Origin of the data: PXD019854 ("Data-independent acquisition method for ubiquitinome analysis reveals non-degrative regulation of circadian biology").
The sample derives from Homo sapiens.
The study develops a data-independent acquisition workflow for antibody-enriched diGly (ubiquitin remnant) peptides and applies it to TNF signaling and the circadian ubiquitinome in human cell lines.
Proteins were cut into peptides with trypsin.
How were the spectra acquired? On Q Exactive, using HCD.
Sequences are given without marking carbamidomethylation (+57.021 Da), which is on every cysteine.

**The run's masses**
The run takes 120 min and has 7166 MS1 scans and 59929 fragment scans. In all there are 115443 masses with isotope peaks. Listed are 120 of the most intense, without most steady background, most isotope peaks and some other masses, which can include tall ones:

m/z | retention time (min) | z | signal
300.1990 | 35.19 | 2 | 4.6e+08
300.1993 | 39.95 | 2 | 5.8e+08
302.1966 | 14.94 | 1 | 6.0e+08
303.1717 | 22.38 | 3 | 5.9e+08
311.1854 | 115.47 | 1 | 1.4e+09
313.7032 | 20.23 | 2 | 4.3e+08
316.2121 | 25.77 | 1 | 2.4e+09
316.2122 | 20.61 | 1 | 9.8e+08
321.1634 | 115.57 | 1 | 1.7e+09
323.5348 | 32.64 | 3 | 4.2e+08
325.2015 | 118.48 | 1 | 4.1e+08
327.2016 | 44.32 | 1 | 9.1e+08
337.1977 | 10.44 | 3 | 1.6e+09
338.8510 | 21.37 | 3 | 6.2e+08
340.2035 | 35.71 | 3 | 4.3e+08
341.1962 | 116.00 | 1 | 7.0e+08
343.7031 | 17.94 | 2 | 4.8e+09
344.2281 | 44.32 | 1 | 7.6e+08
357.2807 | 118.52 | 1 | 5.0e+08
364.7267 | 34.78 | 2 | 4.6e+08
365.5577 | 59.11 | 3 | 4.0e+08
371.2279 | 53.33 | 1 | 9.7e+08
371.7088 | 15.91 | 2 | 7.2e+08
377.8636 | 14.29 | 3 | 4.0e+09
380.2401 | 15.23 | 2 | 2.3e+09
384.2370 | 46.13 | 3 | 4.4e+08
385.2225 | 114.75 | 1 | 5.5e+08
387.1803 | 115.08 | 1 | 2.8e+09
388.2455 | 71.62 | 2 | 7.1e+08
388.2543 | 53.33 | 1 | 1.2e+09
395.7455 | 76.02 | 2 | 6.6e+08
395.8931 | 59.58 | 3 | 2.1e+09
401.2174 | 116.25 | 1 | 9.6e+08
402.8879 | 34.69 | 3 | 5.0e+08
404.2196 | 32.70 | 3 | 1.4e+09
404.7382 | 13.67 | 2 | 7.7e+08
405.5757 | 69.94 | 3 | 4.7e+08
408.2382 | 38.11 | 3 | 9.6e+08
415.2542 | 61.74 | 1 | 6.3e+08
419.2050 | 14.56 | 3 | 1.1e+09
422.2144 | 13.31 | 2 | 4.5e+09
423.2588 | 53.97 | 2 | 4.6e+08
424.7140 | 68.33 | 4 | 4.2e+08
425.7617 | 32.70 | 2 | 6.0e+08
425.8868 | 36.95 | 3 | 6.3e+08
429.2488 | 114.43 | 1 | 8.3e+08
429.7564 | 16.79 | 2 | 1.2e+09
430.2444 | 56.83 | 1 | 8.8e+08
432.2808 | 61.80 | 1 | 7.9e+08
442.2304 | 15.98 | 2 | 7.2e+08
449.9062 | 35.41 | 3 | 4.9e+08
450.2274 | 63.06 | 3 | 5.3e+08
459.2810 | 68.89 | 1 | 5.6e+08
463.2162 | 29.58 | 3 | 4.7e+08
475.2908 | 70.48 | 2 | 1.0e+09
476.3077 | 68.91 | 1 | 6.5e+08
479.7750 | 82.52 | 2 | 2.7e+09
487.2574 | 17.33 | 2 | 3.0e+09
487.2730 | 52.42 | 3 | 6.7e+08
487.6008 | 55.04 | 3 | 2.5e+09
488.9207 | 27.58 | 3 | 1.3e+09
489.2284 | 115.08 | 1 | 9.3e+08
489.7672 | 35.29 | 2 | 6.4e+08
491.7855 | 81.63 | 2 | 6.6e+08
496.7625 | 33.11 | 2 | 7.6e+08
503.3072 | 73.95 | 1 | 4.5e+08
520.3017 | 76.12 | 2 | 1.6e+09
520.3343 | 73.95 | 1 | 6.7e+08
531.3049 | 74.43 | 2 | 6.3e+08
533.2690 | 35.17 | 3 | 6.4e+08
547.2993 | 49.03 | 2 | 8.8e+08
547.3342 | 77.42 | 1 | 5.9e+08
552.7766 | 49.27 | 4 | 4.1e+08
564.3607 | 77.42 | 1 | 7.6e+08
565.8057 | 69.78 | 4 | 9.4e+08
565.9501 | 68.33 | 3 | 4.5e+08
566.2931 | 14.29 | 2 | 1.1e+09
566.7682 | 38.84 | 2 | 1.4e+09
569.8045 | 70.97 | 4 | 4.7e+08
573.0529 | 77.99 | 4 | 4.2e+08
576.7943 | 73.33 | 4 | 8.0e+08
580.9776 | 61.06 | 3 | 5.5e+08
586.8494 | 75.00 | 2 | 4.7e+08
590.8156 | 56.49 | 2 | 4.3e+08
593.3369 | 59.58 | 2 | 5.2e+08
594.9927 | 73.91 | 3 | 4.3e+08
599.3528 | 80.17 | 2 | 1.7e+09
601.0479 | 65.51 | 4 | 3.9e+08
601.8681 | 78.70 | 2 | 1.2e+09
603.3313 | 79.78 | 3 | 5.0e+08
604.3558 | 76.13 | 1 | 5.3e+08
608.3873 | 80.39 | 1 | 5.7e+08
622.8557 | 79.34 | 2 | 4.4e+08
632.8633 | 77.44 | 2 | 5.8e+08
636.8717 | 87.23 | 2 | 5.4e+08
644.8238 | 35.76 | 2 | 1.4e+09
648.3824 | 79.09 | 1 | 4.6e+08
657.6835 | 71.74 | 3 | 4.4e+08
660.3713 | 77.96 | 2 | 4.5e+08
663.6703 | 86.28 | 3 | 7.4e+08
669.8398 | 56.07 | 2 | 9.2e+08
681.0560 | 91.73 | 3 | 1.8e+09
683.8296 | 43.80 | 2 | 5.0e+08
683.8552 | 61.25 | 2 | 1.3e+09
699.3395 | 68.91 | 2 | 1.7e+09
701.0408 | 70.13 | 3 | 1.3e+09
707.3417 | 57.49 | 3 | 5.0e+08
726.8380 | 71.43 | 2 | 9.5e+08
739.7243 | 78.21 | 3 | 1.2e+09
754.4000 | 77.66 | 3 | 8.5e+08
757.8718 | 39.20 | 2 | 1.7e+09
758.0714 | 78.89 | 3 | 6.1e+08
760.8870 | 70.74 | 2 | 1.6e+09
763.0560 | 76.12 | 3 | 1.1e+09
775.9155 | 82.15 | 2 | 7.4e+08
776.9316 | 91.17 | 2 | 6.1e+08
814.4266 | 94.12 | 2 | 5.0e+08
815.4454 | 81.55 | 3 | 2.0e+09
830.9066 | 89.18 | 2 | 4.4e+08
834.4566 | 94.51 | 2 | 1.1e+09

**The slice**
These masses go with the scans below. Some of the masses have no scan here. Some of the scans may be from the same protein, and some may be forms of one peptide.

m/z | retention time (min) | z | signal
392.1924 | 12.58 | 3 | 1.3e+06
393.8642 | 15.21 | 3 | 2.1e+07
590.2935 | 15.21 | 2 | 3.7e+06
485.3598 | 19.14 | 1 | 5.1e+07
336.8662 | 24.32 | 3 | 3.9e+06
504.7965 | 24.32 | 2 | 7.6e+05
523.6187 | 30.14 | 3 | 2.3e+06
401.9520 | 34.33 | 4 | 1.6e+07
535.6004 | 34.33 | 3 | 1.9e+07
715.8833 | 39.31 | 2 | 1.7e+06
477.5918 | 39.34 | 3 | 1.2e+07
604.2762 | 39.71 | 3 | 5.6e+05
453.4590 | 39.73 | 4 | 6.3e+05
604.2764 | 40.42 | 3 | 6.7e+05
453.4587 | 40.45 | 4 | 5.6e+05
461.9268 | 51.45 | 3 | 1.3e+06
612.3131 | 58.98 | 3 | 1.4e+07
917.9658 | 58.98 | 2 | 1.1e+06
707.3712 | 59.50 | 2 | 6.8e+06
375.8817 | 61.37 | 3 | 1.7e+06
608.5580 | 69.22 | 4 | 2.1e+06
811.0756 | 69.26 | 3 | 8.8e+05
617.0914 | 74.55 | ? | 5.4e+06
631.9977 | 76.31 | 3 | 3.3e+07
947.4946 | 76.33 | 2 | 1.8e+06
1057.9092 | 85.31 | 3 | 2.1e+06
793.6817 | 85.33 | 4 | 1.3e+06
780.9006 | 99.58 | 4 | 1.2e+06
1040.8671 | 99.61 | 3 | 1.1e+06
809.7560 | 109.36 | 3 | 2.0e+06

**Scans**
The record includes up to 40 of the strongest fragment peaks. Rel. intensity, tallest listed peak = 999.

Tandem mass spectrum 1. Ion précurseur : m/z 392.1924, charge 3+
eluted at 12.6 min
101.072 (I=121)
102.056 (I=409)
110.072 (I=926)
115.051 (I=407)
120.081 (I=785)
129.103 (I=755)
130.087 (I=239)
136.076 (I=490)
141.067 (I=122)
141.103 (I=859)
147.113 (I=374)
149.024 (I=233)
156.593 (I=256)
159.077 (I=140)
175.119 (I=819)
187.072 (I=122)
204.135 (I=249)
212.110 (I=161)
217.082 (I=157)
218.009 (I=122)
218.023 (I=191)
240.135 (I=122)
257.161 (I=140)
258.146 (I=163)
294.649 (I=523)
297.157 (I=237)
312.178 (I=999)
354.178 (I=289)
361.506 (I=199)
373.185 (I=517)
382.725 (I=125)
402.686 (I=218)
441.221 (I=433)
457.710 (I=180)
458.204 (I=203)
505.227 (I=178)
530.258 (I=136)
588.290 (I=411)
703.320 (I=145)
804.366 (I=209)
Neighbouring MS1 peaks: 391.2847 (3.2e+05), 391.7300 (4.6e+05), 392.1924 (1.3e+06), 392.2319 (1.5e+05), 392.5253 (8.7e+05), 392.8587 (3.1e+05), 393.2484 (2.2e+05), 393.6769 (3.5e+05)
Proposed sequence: K(gg)QTDFEHR
Confidence in the match: 99%
Source protein: ATP-dependent 6-phosphofructokinase, platelet type (PFKP, Q01813)
Annotation:
101.072: Imm-Q
102.056: Imm-E
110.072: Imm-H
120.081: Imm-F
156.593: y2 2+
175.119: y1
212.110: y3-H2O 2+
217.082: int. TD
294.649: y4 2+
312.178: y2
354.178: b2-NH3
402.686: y6 2+
441.221: y3
457.710: y7-H2O 2+
458.204: y7-NH3 2+
588.290: y4
703.320: y5
804.366: y6

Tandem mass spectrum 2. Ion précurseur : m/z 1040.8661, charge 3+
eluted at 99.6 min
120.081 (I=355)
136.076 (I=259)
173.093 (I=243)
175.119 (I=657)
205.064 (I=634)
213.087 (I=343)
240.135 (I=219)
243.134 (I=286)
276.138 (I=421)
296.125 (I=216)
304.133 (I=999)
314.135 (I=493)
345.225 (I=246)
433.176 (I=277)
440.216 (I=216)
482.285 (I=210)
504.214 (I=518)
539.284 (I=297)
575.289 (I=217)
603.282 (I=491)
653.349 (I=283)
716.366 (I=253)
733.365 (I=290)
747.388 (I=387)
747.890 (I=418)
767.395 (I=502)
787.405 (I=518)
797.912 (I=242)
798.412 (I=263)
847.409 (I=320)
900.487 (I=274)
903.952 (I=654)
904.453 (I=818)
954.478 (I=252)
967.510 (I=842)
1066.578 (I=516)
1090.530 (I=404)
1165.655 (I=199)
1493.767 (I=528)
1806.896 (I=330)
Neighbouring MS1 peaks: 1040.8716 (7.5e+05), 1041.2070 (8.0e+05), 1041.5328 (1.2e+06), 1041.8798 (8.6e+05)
Proposed sequence: M(ox)GVEAVIALLEATPDTPACVVSLNGNHAVR
Confidence in the match: 99%
Source protein: ATP-dependent 6-phosphofructokinase, platelet type (PFKP, Q01813)
Annotation:
173.093: int. AT
175.119: y1
205.064: b2
213.087: int. PD
240.135: b3-CH4SO
243.134: int. LE
276.138: a3
296.125: int. TPD-H2O
304.133: b3
314.135: int. TPD
345.225: y3
433.176: b4
440.216: b5-CH4SO
482.285: y4
504.214: b5
539.284: b6-CH4SO
575.289: a6
603.282: b6
653.349: y6
716.366: b7
747.388: y14 2+
747.890: y14 2+ M+1
767.395: y7
787.405: b8
797.912: y15 2+
798.412: y15 2+ M+1
900.487: b9
903.952: y17 2+
904.453: y17 2+ M+1
954.478: y18 2+
967.510: y9
1066.578: y10
1165.655: y11
1493.767: y14
1806.896: y17

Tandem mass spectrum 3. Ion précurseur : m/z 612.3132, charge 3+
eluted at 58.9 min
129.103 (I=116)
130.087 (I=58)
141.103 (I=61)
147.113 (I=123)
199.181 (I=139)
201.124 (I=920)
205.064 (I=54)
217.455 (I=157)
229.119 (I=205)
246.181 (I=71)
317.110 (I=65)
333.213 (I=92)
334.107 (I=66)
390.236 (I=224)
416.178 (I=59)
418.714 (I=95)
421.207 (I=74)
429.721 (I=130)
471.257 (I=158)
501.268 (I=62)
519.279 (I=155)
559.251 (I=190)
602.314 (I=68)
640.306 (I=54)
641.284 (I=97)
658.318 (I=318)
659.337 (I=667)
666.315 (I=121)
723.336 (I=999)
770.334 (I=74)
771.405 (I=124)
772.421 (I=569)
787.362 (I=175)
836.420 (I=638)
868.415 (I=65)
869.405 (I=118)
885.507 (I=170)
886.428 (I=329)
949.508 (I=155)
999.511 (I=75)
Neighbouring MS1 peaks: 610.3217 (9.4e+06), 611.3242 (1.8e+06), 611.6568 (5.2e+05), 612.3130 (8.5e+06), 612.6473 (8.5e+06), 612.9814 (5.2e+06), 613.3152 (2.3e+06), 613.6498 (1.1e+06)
Proposed sequence: DIK(gg)SDNVLLGM(ox)EGSVK
Confidence in the match: 99%
Source protein: Serine/threonine-protein kinase PAK 2 (PAK2, Q13177)
Annotation:
129.103: y1-H2O
130.087: y1-NH3
147.113: y1
201.124: a2
205.064: int. GM(ox)
229.119: b2
246.181: y2
317.110: int. SDN
333.213: y3
334.107: int. GM(ox)E
390.236: y4
416.178: int. SDNV
418.714: y8 2+
471.257: b3
501.268: y5-H2O
519.279: y5
559.251: int. K(gg)SDN
602.314: y6-CH4SO
659.337: y7-CH4SO
666.315: y6
723.336: y7
770.334: b6-NH3
772.421: y8-CH4SO
787.362: b6
836.420: y8
868.415: b7-H2O
869.405: b7-NH3
885.507: y9-CH4SO
886.428: b7
949.508: y9
999.511: b8

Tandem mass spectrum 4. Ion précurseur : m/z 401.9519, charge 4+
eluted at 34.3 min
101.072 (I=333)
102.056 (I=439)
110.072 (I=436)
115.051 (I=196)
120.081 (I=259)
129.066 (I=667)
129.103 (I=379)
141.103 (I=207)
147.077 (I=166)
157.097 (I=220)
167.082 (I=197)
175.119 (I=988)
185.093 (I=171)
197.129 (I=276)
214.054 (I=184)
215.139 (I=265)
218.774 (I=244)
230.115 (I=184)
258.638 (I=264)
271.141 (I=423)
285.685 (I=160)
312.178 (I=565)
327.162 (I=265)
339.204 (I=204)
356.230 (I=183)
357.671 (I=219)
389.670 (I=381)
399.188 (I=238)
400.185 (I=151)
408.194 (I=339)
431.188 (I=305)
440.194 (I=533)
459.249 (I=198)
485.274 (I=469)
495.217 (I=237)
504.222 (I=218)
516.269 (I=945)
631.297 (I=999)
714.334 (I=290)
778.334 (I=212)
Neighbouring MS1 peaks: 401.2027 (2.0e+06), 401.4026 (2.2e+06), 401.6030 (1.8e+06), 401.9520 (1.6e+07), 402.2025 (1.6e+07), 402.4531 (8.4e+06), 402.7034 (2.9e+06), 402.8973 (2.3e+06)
Proposed sequence: LK(gg)ELGATM(ox)DGFHR
Confidence in the match: 99%
Source protein: WASH complex subunit 5 (WASHC5, Q12768)
Annotation:
101.072: int. GA-CO
102.056: Imm-E
110.072: Imm-H
120.081: Imm-F
129.066: int. GA
175.119: y1
230.115: int. GAT
258.638: y4 2+
312.178: y2
339.204: b2-NH3
356.230: b2
357.671: y6-CH4SO 2+
389.670: y6 2+
408.194: y7-CH4SO 2+
431.188: y7-H2O 2+
440.194: y7 2+
459.249: y3
485.274: b3
495.217: y9-H2O 2+
504.222: y9 2+
516.269: y4
631.297: y5
714.334: y6-CH4SO
778.334: y6

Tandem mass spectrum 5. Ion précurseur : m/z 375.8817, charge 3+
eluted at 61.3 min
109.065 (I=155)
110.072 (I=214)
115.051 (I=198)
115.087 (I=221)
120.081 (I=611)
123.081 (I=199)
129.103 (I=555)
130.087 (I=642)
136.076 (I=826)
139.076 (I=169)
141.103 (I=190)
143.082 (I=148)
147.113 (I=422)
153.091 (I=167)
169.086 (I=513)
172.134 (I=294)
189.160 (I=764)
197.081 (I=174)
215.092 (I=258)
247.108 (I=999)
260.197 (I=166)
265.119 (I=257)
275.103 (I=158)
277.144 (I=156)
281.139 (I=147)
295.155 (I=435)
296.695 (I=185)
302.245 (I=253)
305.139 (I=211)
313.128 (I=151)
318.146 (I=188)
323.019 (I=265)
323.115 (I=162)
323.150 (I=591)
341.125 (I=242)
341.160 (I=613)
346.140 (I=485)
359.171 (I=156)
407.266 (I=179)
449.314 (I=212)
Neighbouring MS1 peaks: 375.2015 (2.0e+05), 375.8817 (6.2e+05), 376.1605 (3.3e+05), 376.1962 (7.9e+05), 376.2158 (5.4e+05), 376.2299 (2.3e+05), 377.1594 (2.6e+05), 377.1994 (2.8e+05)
Proposed sequence: SVFEAFGKIK
Confidence in the match: 40%
Source protein: Poly(U)-binding-splicing factor PUF60 (PUF60, Q9UHX1), if the peptide is right
Annotation:
120.081: Imm-F
129.103: y1-H2O
130.087: y1-NH3
147.113: y1
260.197: y2
296.695: y5 2+

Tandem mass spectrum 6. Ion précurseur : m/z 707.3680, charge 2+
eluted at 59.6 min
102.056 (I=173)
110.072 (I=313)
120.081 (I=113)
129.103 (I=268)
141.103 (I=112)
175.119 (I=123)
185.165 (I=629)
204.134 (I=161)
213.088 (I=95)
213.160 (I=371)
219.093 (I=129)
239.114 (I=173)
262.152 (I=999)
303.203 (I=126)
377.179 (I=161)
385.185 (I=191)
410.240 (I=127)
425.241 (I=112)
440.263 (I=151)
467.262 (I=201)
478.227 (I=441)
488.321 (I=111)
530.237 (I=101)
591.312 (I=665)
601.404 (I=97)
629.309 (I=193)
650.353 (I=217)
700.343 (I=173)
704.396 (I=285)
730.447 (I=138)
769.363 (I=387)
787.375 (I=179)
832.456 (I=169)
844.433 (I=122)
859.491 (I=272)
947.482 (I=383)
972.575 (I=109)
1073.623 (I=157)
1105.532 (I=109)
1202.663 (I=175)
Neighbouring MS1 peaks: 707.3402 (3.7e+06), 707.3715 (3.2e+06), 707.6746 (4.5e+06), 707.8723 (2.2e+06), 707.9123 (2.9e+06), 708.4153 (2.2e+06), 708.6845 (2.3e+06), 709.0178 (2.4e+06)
Proposed sequence: (pyro)-QIK(gg)DQILTDSR
Confidence in the match: 99%
Source protein: WASH complex subunit 5 (WASHC5, Q12768)
Annotation:
175.119: y1
262.152: y2
377.179: y3
467.262: b3
478.227: y4
591.312: y5
704.396: y6
832.456: y7
947.482: y8
Looks chimeric with: HTFSGVASVESSSGEAFHVGK [z=3] - y2 204.134, b2 239.114, y3 303.203, y4 440.263, b5 530.237, b6 629.309, b7 700.343, b8 787.375, y8 844.433, y11 1105.532

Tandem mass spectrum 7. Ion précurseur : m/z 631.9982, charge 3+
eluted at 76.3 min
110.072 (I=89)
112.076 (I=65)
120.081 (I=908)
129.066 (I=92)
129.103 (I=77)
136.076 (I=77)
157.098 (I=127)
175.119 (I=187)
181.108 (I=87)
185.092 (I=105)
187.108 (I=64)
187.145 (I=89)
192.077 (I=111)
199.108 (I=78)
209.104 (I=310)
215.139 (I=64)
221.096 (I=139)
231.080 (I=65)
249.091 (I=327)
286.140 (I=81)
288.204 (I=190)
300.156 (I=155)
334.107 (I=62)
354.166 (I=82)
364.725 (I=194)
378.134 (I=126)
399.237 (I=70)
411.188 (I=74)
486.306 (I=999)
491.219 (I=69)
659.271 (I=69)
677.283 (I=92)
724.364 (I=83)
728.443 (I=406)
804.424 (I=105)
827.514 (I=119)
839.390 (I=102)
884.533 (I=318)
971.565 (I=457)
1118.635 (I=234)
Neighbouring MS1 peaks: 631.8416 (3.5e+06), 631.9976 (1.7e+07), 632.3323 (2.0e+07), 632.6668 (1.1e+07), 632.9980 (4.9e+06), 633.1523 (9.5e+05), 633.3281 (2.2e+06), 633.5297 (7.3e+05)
Proposed sequence: M(ox)TELADVFSGVK(gg)PLTR
Confidence in the match: 99%
Source protein: WASH complex subunit 5 (WASHC5, Q12768)
Annotation:
120.081: Imm-F
129.103: int. GV-CO
157.098: int. GV
175.119: y1
185.092: b2-CH4SO
187.145: int. LT-CO
215.139: int. LT
221.096: a2
231.080: b2-H2O
249.091: b2
286.140: int. ADV
300.156: int. LAD
364.725: y5 2+
378.134: b3
399.237: int. GVK(gg)
486.306: y4
491.219: b4
659.271: b6-H2O
677.283: b6
728.443: y5
827.514: y6
884.533: y7
971.565: y8
1118.635: y9

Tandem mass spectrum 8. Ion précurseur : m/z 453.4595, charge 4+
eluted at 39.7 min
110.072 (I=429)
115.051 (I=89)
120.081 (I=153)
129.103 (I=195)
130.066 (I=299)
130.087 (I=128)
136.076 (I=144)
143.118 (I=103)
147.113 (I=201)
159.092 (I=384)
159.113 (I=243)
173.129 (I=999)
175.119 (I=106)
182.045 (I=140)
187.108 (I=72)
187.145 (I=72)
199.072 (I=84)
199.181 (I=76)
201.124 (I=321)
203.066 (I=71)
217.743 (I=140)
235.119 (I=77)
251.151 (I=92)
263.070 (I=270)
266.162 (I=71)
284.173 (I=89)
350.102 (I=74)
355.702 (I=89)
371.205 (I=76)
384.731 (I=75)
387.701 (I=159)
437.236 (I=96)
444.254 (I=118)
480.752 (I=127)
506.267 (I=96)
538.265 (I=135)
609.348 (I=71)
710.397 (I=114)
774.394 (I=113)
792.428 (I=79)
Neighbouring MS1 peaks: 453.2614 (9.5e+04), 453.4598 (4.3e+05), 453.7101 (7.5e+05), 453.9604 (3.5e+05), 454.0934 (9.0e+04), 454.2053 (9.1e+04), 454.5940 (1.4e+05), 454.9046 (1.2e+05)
Proposed sequence: SIDM(ox)SWDSVTM(ox)K(gg)HK
Confidence in the match: 99%
Source protein: Poly(U)-binding-splicing factor PUF60 (PUF60, Q9UHX1)
Annotation:
110.072: Imm-H
129.103: y1-H2O
130.087: y1-NH3
147.113: y1
159.092: Imm-W
159.113: int. SV-CO
173.129: a2
187.108: int. SV
201.124: b2
203.066: int. DS
263.070: int. DM(ox)
266.162: y2-H2O
284.173: y2
350.102: int. DM(ox)S
355.702: y5-CH4SO 2+
387.701: y5 2+
437.236: y6 2+
480.752: y7 2+
506.267: y8-CH4SO 2+
538.265: y8 2+
609.348: y4-CH4SO
710.397: y5-CH4SO
774.394: y5

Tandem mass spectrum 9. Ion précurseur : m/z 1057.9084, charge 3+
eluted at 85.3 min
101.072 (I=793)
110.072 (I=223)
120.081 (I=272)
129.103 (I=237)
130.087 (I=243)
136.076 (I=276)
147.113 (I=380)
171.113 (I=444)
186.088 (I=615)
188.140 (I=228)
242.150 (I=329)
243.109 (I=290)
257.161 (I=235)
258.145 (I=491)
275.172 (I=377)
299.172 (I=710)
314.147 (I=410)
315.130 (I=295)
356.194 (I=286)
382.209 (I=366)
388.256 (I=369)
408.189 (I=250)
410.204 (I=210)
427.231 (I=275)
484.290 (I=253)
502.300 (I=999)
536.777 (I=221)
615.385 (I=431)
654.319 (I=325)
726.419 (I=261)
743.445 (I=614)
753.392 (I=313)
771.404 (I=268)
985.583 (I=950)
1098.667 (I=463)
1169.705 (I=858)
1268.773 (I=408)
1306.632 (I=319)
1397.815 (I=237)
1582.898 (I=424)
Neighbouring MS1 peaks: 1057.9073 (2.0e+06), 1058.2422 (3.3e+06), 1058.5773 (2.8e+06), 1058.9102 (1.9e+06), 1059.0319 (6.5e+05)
Proposed sequence: IGQGASGTVFTATDVALGQEVAIK(gg)QINLQK
Confidence in the match: 99%
Source protein: Serine/threonine-protein kinase PAK 2 (PAK2, Q13177)
Annotation:
101.072: Imm-Q
120.081: Imm-F
129.103: y1-H2O
130.087: y1-NH3
147.113: y1
171.113: b2
186.088: int. GQ
242.150: int. QI
243.109: int. GQG
257.161: y2-H2O
258.145: y2-NH3
275.172: y2
299.172: b3
314.147: int. GQGA
315.130: int. GQE
356.194: b4
388.256: y3
410.204: b5-NH3
427.231: b5
484.290: y4-H2O
502.300: y4
615.385: y5
654.319: b8-H2O
726.419: y6-NH3
743.445: y6
753.392: b9-H2O
771.404: b9
985.583: y7
1098.667: y8
1169.705: y9
1268.773: y10
1306.632: b14
1397.815: y11
1582.898: y13

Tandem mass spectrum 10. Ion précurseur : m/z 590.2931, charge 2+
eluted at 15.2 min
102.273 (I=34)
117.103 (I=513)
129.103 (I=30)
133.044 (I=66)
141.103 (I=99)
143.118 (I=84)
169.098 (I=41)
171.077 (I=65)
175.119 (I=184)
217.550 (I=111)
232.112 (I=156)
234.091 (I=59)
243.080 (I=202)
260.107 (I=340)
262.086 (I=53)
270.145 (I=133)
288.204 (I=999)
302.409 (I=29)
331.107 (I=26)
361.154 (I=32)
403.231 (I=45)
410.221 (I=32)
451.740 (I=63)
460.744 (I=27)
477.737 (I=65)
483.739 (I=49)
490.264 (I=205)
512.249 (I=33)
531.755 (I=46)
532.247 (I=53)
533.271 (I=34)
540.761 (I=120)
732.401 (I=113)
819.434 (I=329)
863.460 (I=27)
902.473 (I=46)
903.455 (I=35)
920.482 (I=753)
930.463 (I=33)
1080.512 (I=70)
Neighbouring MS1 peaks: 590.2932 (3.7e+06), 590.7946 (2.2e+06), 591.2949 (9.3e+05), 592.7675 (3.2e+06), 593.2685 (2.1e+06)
Proposed sequence: VCTSK(gg)SDLR
Confidence in the match: 99%
Source protein: Glycine receptor subunit beta (GLRB, P48167)
Annotation:
133.044: Imm-C(cam)
175.119: y1
232.112: a2
234.091: int. CT-CO
260.107: b2
262.086: int. CT
288.204: y2
361.154: b3
403.231: y3
410.221: y6 2+
451.740: y7-H2O 2+
460.744: y7 2+
490.264: y4
531.755: y8-H2O 2+
532.247: y8-NH3 2+
540.761: y8 2+
732.401: y5
819.434: y6
902.473: y7-H2O
903.455: y7-NH3
920.482: y7
1080.512: y8

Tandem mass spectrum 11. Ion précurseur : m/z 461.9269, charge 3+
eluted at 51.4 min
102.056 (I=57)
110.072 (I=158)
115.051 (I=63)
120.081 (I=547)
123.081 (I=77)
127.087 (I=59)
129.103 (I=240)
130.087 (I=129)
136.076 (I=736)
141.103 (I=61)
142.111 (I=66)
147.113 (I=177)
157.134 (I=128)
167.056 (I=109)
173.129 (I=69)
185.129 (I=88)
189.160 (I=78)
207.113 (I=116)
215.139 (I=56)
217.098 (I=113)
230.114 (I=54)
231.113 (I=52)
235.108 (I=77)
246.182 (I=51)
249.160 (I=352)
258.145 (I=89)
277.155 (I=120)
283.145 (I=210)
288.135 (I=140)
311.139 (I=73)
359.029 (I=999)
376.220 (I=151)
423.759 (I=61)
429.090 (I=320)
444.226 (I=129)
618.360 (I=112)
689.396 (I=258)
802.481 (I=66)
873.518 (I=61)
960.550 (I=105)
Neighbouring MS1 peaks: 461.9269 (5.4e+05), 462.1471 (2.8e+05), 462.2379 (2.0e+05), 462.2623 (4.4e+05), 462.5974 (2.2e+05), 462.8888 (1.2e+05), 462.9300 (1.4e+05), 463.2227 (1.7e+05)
Proposed sequence: IYFSAIAK(gg)TQK
Confidence in the match: 99%
Source protein: WASH complex subunit 5 (WASHC5, Q12768)
Annotation:
120.081: Imm-F
129.103: y1-H2O
130.087: y1-NH3
136.076: Imm-Y
147.113: y1
157.134: int. AI-CO
185.129: int. AI
207.113: int. FS-CO
217.098: int. FS-H2O
230.114: int. TQ
235.108: int. FS
249.160: a2
258.145: y2-NH3
277.155: b2
283.145: int. YF-CO
311.139: int. YF
376.220: y3
618.360: y4
689.396: y5
802.481: y6
873.518: y7
960.550: y8

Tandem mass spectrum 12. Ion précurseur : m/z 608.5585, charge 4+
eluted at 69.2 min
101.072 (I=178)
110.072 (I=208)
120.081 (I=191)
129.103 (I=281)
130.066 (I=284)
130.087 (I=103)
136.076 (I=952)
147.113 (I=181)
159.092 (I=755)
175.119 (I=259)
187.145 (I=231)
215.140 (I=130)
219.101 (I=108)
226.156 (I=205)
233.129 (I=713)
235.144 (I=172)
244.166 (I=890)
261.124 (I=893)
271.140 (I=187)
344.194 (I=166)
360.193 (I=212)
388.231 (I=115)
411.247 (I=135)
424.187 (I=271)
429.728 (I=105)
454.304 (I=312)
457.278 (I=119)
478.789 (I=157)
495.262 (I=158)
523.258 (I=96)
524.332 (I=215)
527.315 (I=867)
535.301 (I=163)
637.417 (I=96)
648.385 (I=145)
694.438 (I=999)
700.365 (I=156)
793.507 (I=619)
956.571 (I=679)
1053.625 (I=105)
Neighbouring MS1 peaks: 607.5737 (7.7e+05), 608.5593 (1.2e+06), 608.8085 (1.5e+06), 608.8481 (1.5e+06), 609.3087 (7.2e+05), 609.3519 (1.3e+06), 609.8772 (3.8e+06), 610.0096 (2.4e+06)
Proposed sequence: TK(gg)IQDWQSM(ox)YQSTHIPIPK
Confidence in the match: 90%
Source protein: WASH complex subunit 5 (WASHC5, Q12768)
Annotation:
101.072: Imm-Q
110.072: Imm-H
129.103: y1-H2O
130.087: y1-NH3
136.076: Imm-Y
147.113: y1
159.092: Imm-W
226.156: y2-H2O
244.166: y2
344.194: b2
454.304: y4
457.278: b3
700.365: b5
Looks chimeric with: YPYVGILHVR [z=2] - y1 175.119, b2 261.124, y3 411.247, b3 424.187, b4 523.258, y4 524.332, y5 637.417, y6 694.438, y7 793.507, y8 956.571, y9 1053.625

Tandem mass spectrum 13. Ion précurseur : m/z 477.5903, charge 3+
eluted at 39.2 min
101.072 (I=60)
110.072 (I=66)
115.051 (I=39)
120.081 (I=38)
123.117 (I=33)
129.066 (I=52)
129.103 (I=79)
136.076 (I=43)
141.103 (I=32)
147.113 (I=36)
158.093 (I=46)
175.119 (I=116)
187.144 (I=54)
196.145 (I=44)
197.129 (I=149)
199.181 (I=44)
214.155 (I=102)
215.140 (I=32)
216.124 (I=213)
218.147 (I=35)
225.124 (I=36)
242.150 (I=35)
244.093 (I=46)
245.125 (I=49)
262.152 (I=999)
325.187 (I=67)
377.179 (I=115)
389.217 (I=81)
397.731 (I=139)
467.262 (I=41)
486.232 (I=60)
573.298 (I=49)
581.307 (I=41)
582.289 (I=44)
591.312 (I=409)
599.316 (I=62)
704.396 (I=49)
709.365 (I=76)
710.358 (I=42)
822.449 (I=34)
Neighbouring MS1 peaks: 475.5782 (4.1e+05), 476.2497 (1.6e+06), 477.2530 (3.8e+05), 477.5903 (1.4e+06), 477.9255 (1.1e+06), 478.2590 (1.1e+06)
Against scan 6, the neutral mass is about 17.03 Da heavier. The peaks in common include scan 6's y1, y2, y3, y5 and y6.
Proposed sequence: QIK(gg)DQILTDSR
Confidence in the match: 99%
Source protein: WASH complex subunit 5 (WASHC5, Q12768)
Annotation:
101.072: a1
158.093: y1-NH3
175.119: y1
187.144: int. LT-CO
197.129: int. LT-H2O
214.155: a2
215.140: int. LT
225.124: b2-NH3
242.150: b2
244.093: int. DQ
245.125: y2-NH3
262.152: y2
377.179: y3
467.262: b3-NH3
486.232: int. K(gg)DQ
573.298: y5-H2O
581.307: b4-H2O
582.289: b4-NH3
591.312: y5
599.316: b4
704.396: y6
709.365: b5-H2O
822.449: b6-H2O

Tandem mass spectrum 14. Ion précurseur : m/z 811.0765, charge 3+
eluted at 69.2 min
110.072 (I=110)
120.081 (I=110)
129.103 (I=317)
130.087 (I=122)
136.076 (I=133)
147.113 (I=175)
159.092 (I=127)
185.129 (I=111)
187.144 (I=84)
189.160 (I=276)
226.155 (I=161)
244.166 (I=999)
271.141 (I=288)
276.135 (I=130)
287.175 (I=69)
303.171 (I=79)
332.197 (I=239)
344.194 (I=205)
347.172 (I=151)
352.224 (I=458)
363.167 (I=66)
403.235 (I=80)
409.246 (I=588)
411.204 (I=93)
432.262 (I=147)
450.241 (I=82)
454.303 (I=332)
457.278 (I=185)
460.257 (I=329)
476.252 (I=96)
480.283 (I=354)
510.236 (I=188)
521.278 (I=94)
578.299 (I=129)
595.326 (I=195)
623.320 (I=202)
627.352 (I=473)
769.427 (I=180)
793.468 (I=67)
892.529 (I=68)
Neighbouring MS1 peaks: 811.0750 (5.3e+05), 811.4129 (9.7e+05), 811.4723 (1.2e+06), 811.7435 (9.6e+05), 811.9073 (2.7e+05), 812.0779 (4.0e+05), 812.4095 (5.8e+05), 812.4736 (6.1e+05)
The same neutral mass as scan 12, in a different charge state and at about the same time. The peaks in common include that scan's b2, b3, y1, y2 and y4.
Proposed sequence: TK(gg)IQDWQSM(ox)YQSTHIPIPK
Confidence in the match: 90%
Source protein: WASH complex subunit 5 (WASHC5, Q12768)
Annotation:
110.072: Imm-H
129.103: y1-H2O
130.087: y1-NH3
136.076: Imm-Y
147.113: y1
159.092: Imm-W
226.155: y2-H2O
244.166: y2
344.194: b2
454.303: y4
457.278: b3
892.529: y8

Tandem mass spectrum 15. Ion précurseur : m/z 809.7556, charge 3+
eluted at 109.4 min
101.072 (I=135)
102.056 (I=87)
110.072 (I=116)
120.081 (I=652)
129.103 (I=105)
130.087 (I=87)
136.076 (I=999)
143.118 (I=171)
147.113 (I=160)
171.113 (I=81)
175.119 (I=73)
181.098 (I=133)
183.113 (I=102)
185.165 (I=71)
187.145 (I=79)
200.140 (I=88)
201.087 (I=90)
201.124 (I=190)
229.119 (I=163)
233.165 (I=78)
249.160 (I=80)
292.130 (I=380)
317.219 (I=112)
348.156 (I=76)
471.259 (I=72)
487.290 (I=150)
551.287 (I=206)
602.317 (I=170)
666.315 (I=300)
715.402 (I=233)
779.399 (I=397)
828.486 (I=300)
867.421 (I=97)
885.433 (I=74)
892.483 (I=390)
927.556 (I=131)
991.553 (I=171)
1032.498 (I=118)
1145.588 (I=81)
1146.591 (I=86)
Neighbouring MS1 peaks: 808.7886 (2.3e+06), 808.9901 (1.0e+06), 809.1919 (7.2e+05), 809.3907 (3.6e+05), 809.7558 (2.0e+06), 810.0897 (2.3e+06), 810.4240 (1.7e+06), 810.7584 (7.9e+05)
Proposed sequence: EVK(gg)DVAEFLYQVLIDSM(ox)GLK
Confidence in the match: 99%
Source protein: Signal recognition particle receptor subunit beta (SRPRB, Q9Y5M8)
Annotation:
101.072: Imm-Q
102.056: a1
120.081: Imm-F
129.103: y1-H2O
130.087: y1-NH3
136.076: Imm-Y
143.118: int. VA-CO
147.113: y1
171.113: int. VA
201.087: int. AE
201.124: a2
229.119: b2
292.130: int. YQ
317.219: y3
348.156: int. AEF
471.259: b3
487.290: y5-CH4SO
551.287: y5
602.317: y6-CH4SO
666.315: y6
715.402: y7-CH4SO
779.399: y7
828.486: y8-CH4SO
867.421: b7-H2O
885.433: b7
892.483: y8
927.556: y9-CH4SO
991.553: y9
1032.498: b8
1145.588: b9
1146.591: b9 M+1

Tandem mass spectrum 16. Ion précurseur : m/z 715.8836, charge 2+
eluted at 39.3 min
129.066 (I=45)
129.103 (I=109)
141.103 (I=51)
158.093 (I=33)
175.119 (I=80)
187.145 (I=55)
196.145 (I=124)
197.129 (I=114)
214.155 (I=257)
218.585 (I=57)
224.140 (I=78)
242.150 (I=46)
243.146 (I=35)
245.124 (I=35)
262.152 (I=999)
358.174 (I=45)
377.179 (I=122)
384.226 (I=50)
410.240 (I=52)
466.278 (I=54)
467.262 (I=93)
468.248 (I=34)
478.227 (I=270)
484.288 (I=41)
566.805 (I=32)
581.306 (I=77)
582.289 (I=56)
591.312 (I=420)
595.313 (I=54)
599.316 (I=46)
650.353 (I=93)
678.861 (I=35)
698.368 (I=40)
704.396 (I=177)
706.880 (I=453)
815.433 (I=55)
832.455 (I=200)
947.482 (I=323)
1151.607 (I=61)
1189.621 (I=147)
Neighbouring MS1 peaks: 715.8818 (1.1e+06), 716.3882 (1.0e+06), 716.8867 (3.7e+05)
Same neutral mass as scan 13, in a different charge state and at about the same time. Recurring here: that scan's b2, b4, y1, y2, y3, y5 and y6.
Proposed sequence: QIK(gg)DQILTDSR
Confidence in the match: 99%
Source protein: WASH complex subunit 5 (WASHC5, Q12768)
Annotation:
158.093: y1-NH3
175.119: y1
214.155: a2
224.140: b2-H2O
242.150: b2
245.124: y2-NH3
262.152: y2
358.174: int. K(gg)D
377.179: y3
466.278: b3-H2O
467.262: b3-NH3
478.227: y4
484.288: b3
581.306: b4-H2O
582.289: b4-NH3
591.312: y5
595.313: y9 2+
599.316: b4
704.396: y6
706.880: p-H2O 2+
815.433: y7-NH3
832.455: y7
947.482: y8
1151.607: b9-H2O
1189.621: y9

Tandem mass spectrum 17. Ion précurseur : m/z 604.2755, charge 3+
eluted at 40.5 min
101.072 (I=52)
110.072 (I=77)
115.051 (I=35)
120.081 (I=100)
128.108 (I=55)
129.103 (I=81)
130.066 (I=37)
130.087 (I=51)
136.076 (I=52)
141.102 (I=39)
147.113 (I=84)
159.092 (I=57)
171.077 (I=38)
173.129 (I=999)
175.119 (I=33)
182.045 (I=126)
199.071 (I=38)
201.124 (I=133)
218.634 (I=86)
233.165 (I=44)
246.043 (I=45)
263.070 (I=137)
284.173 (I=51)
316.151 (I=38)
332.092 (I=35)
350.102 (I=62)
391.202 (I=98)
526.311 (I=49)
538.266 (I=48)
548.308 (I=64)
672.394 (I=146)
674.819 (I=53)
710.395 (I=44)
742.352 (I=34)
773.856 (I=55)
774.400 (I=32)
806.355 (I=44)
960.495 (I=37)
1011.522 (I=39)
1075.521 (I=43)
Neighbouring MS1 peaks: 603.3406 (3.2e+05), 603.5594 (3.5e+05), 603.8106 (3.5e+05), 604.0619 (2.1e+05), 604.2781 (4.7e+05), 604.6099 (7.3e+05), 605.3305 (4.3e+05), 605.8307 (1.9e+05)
The same neutral mass as scan 8, in a different charge state. Shared peaks include that scan's b2, y1, y2, y5 and y8 2+.
Proposed sequence: SIDM(ox)SWDSVTM(ox)K(gg)HK
Confidence in the match: 99%
Source protein: Poly(U)-binding-splicing factor PUF60 (PUF60, Q9UHX1)
Annotation:
110.072: Imm-H
129.103: y1-H2O
130.087: y1-NH3
147.113: y1
159.092: Imm-W
173.129: a2
201.124: b2
263.070: int. DM(ox)
284.173: y2
316.151: b3
332.092: int. DM(ox)S-H2O
350.102: int. DM(ox)S
526.311: y3
538.266: y8 2+
674.819: y10 2+
710.395: y5-CH4SO
774.400: y5
960.495: y7
1011.522: y8-CH4SO
1075.521: y8

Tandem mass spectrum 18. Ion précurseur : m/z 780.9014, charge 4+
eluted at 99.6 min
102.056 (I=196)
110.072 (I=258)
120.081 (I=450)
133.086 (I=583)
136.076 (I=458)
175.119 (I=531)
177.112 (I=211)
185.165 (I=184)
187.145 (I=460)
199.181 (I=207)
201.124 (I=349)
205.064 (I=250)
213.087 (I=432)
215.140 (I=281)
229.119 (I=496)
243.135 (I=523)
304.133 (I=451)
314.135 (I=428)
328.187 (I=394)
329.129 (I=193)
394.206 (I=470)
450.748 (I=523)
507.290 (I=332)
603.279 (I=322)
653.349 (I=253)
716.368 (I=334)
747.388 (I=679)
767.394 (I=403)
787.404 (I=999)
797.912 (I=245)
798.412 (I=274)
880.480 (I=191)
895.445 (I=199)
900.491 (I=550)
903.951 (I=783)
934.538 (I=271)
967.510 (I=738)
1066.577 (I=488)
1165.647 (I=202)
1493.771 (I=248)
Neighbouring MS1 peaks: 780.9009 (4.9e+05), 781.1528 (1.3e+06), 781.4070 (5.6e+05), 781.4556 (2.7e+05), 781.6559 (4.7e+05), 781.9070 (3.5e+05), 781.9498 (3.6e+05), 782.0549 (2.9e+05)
Same neutral mass as scan 2, at another charge and at about the same time. Recurring here: that scan's y7, y9, y10, y11, y14, y14 2+, y15 2+ and y17 2+.
Proposed sequence: M(ox)GVEAVIALLEATPDTPACVVSLNGNHAVR
Confidence in the match: 99%
Source protein: ATP-dependent 6-phosphofructokinase, platelet type (PFKP, Q01813)
Annotation:
102.056: Imm-E
110.072: Imm-H
175.119: y1
201.124: int. SL
205.064: b2
213.087: int. PD
215.140: int. LE-CO
229.119: int. VE
243.135: int. LE
304.133: b3
314.135: int. TPD
329.129: int. PAC
603.279: b6
653.349: y6
716.368: b7
747.388: y14 2+
767.394: y7
787.404: b8
797.912: y15 2+
798.412: y15 2+ M+1
880.480: y8
895.445: y17-NH3 2+
900.491: b9
903.951: y17 2+
967.510: y9
1066.577: y10
1165.647: y11
1493.771: y14

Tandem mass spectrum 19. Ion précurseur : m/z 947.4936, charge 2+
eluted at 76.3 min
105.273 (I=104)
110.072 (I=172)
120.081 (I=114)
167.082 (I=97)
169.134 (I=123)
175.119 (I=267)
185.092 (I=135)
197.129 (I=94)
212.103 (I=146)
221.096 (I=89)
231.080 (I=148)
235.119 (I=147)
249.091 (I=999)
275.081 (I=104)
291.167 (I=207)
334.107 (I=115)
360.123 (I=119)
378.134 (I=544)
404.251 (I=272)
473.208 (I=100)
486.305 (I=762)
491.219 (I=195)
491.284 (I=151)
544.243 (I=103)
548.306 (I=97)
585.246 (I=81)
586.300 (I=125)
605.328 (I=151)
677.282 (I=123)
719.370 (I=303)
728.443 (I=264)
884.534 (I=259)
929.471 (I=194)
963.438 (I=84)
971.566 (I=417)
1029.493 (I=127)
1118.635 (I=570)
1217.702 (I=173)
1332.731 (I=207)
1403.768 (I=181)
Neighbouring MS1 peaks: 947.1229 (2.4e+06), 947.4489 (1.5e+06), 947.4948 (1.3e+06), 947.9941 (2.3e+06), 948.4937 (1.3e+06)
Same neutral mass as scan 7, at another charge and at about the same time. The peaks in common include that scan's b4, b6, y1, y4, y5, y7, y8 and y9.
Proposed sequence: M(ox)TELADVFSGVK(gg)PLTR
Confidence in the match: 99%
Source protein: WASH complex subunit 5 (WASHC5, Q12768)
Annotation:
120.081: Imm-F
175.119: y1
185.092: b2-CH4SO
221.096: a2
231.080: b2-H2O
249.091: b2
360.123: b3-H2O
378.134: b3
473.208: b4-H2O
486.305: y4
491.219: b4
544.243: b5-H2O
677.282: b6
728.443: y5
884.534: y7
971.566: y8
1118.635: y9
1217.702: y10
1332.731: y11
1403.768: y12

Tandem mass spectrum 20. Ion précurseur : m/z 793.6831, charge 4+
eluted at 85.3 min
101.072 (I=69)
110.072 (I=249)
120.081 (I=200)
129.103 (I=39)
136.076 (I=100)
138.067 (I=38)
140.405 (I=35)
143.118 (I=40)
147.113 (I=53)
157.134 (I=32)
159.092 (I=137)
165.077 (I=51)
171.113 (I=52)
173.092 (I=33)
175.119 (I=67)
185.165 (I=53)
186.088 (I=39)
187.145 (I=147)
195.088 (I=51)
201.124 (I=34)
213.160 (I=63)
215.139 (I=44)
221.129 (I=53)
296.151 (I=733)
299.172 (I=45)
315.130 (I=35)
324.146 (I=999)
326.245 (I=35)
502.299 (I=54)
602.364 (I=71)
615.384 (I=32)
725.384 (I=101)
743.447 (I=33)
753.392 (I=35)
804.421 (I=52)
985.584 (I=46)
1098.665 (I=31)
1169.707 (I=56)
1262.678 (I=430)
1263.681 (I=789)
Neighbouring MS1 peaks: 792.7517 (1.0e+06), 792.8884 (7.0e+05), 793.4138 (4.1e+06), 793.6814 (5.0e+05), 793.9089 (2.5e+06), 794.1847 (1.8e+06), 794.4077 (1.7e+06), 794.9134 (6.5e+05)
The same neutral mass as scan 9, at another charge and at about the same time. The peaks in common include that scan's b3, y1, y4, y5, y6, y7, y8 and y9.
Proposed sequence: IGQGASGTVFTATDVALGQEVAIK(gg)QINLQK
Confidence in the match: 90%
Source protein: Serine/threonine-protein kinase PAK 2 (PAK2, Q13177)
Annotation:
101.072: Imm-Q
120.081: Imm-F
129.103: y1-H2O
143.118: a2
147.113: y1
171.113: b2
299.172: b3
502.299: y4
615.384: y5
743.447: y6
753.392: b9-H2O
985.584: y7
1098.665: y8
1169.707: y9

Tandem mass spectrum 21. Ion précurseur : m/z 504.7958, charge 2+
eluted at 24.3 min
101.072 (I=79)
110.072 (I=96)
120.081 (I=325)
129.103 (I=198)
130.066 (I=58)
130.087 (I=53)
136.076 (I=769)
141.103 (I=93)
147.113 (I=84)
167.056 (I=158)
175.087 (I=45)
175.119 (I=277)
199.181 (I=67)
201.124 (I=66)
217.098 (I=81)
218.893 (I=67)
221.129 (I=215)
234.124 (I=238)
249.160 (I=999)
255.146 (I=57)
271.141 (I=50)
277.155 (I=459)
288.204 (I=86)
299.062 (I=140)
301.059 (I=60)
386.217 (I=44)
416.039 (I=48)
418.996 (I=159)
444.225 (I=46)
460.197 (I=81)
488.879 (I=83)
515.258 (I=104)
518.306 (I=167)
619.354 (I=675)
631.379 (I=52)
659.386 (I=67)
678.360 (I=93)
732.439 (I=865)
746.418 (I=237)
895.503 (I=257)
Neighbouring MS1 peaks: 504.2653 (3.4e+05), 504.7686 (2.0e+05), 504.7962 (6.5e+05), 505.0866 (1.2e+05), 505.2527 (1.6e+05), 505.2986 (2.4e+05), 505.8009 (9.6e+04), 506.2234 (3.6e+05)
Proposed sequence: IYITTK(gg)R
Confidence in the match: 99%
Source protein: WASH complex subunit 5 (WASHC5, Q12768)
Annotation:
136.076: Imm-Y
175.119: y1
249.160: a2
277.155: b2
518.306: y3
619.354: y4
732.439: y5
895.503: y6

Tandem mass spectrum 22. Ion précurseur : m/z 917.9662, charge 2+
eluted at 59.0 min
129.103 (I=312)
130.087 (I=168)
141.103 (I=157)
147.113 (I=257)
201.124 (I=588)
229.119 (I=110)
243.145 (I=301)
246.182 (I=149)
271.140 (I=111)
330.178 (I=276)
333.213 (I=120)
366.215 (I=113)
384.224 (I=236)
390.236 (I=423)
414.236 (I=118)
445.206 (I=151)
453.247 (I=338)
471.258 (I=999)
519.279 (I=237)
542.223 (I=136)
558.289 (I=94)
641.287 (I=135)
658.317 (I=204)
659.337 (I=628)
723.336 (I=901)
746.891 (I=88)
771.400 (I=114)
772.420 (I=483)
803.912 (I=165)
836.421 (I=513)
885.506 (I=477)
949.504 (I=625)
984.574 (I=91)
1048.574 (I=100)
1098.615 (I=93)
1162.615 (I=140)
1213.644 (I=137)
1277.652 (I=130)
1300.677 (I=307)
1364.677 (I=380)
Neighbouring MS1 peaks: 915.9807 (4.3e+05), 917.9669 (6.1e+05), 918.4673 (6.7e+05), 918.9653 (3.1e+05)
The same neutral mass as scan 3, at another charge and at about the same time. Recurring here: scan 3's y1, y2, y3, y4, y5, y7, y8 and y9.
Proposed sequence: DIK(gg)SDNVLLGM(ox)EGSVK
Confidence in the match: 99%
Source protein: Serine/threonine-protein kinase PAK 2 (PAK2, Q13177)
Annotation:
129.103: y1-H2O
130.087: y1-NH3
147.113: y1
201.124: a2
229.119: b2
246.182: y2
330.178: int. K(gg)S
333.213: y3
390.236: y4
445.206: int. K(gg)SD
453.247: b3-H2O
471.258: b3
519.279: y5
558.289: b4
659.337: y7-CH4SO
723.336: y7
772.420: y8-CH4SO
803.912: y14 2+
836.421: y8
885.506: y9-CH4SO
949.504: y9
984.574: y10-CH4SO
1048.574: y10
1098.615: y11-CH4SO
1162.615: y11
1213.644: y12-CH4SO
1277.652: y12
1300.677: y13-CH4SO
1364.677: y13

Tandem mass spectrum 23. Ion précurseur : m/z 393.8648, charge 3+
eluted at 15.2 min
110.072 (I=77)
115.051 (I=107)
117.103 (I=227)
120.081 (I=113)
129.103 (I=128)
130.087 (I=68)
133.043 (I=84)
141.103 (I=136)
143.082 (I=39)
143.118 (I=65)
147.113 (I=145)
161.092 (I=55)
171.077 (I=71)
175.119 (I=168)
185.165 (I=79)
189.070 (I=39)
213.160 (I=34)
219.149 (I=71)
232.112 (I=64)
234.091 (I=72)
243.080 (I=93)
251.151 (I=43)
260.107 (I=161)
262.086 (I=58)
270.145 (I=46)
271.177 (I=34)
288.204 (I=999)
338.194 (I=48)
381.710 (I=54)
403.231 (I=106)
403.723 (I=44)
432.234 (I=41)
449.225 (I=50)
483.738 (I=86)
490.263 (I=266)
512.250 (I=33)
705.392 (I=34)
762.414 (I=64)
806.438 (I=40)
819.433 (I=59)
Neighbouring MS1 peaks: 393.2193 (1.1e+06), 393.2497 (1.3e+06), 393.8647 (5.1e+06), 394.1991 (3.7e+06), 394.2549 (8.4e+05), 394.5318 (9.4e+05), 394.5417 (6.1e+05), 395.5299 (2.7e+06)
The same neutral mass as scan 10, at another charge and at about the same time. The peaks in common include scan 10's b2, y1, y2, y3, y4 and y6.
Proposed sequence: VCTSK(gg)SDLR
Confidence in the match: 99%
Source protein: Glycine receptor subunit beta (GLRB, P48167)
Annotation:
133.043: Imm-C(cam)
175.119: y1
232.112: a2
234.091: int. CT-CO
260.107: b2
262.086: int. CT
271.177: y2-NH3
288.204: y2
403.231: y3
490.263: y4
819.433: y6

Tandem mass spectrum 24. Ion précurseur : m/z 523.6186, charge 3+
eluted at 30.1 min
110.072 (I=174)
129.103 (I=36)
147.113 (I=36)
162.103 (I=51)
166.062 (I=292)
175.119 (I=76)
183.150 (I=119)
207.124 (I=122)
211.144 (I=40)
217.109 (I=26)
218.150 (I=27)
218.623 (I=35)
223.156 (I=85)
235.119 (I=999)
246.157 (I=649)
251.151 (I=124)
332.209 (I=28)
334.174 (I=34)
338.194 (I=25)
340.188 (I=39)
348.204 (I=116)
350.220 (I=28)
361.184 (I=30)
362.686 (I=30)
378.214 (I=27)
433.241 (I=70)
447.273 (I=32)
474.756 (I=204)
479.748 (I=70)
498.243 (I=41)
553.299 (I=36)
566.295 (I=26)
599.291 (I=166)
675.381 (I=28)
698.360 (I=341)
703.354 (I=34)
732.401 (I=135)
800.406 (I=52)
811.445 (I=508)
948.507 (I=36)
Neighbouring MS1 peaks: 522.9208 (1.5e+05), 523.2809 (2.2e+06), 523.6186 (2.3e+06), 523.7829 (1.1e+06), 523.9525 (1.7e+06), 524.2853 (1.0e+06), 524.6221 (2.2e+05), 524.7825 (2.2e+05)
Proposed sequence: PIEVNNGLGK(gg)SQAK
Confidence in the match: 90%
Source protein: Glycine receptor subunit beta (GLRB, P48167)
Annotation:
129.103: y1-H2O
147.113: y1
183.150: a2
211.144: b2
218.150: y2
338.194: y5 2+
340.188: b3
433.241: y4
553.299: b5
675.381: y5
703.354: b13-NH3 2+
732.401: y6

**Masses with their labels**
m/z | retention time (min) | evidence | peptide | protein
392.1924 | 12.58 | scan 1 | K(gg)QTDFEHR | PFKP
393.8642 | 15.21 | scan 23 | VCTSK(gg)SDLR | GLRB
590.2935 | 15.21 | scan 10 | VCTSK(gg)SDLR | GLRB
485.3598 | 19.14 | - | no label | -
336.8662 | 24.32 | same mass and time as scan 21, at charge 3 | IYITTK(gg)R | WASHC5
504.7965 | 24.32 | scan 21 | IYITTK(gg)R | WASHC5
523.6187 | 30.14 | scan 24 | PIEVNNGLGK(gg)SQAK | GLRB
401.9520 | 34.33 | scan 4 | LK(gg)ELGATM(ox)DGFHR | WASHC5
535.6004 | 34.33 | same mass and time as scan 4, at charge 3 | LK(gg)ELGATM(ox)DGFHR | WASHC5
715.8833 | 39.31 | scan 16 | QIK(gg)DQILTDSR | WASHC5
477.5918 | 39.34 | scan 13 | QIK(gg)DQILTDSR | WASHC5
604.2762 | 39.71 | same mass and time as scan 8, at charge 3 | SIDM(ox)SWDSVTM(ox)K(gg)HK | PUF60
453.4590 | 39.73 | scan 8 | SIDM(ox)SWDSVTM(ox)K(gg)HK | PUF60
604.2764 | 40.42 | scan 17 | SIDM(ox)SWDSVTM(ox)K(gg)HK | PUF60
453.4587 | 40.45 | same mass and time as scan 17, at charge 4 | SIDM(ox)SWDSVTM(ox)K(gg)HK | PUF60
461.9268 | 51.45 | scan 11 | IYFSAIAK(gg)TQK | WASHC5
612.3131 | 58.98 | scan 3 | DIK(gg)SDNVLLGM(ox)EGSVK | PAK2
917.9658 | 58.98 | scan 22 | DIK(gg)SDNVLLGM(ox)EGSVK | PAK2
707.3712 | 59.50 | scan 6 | (pyro)-QIK(gg)DQILTDSR | WASHC5
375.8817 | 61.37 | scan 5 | SVFEAFGKIK (only a guess) | PUF60, if the peptide is right
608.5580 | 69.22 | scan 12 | TK(gg)IQDWQSM(ox)YQSTHIPIPK | WASHC5
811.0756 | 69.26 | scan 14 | TK(gg)IQDWQSM(ox)YQSTHIPIPK | WASHC5
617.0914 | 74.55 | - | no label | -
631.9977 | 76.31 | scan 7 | M(ox)TELADVFSGVK(gg)PLTR | WASHC5
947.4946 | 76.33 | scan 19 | M(ox)TELADVFSGVK(gg)PLTR | WASHC5
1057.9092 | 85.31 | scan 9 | IGQGASGTVFTATDVALGQEVAIK(gg)QINLQK | PAK2
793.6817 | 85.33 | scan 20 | IGQGASGTVFTATDVALGQEVAIK(gg)QINLQK | PAK2
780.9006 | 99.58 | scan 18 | M(ox)GVEAVIALLEATPDTPACVVSLNGNHAVR | PFKP
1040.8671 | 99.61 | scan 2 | M(ox)GVEAVIALLEATPDTPACVVSLNGNHAVR | PFKP
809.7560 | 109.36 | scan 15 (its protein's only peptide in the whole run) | EVK(gg)DVAEFLYQVLIDSM(ox)GLK | SRPRB (rests on one peptide)

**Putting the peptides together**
- Scans 1, 2 and 18: 2 peptides of ATP-dependent 6-phosphofructokinase, platelet type (PFKP, Q01813). These scans cover residues 325-354 and 737-744 of its 784 residues.
- Scans 3, 9, 20 and 22: 2 peptides of Serine/threonine-protein kinase PAK 2 (PAK2, Q13177). These scans cover residues 255-284 and 368-383 of its 524 residues.
- Scans 4, 6, 7, 11, 12, 13, 14, 16, 19 and 21: 6 peptides of WASH complex subunit 5 (WASHC5, Q12768). These scans cover residues 394-404, 450-465, 741-753, 792-810, 929-939 and 1029-1035 of its 1159 residues.
- Scans 10, 23 and 24: 2 peptides of Glycine receptor subunit beta (GLRB, P48167). These scans cover residues 408-416 and 441-454 of its 497 residues.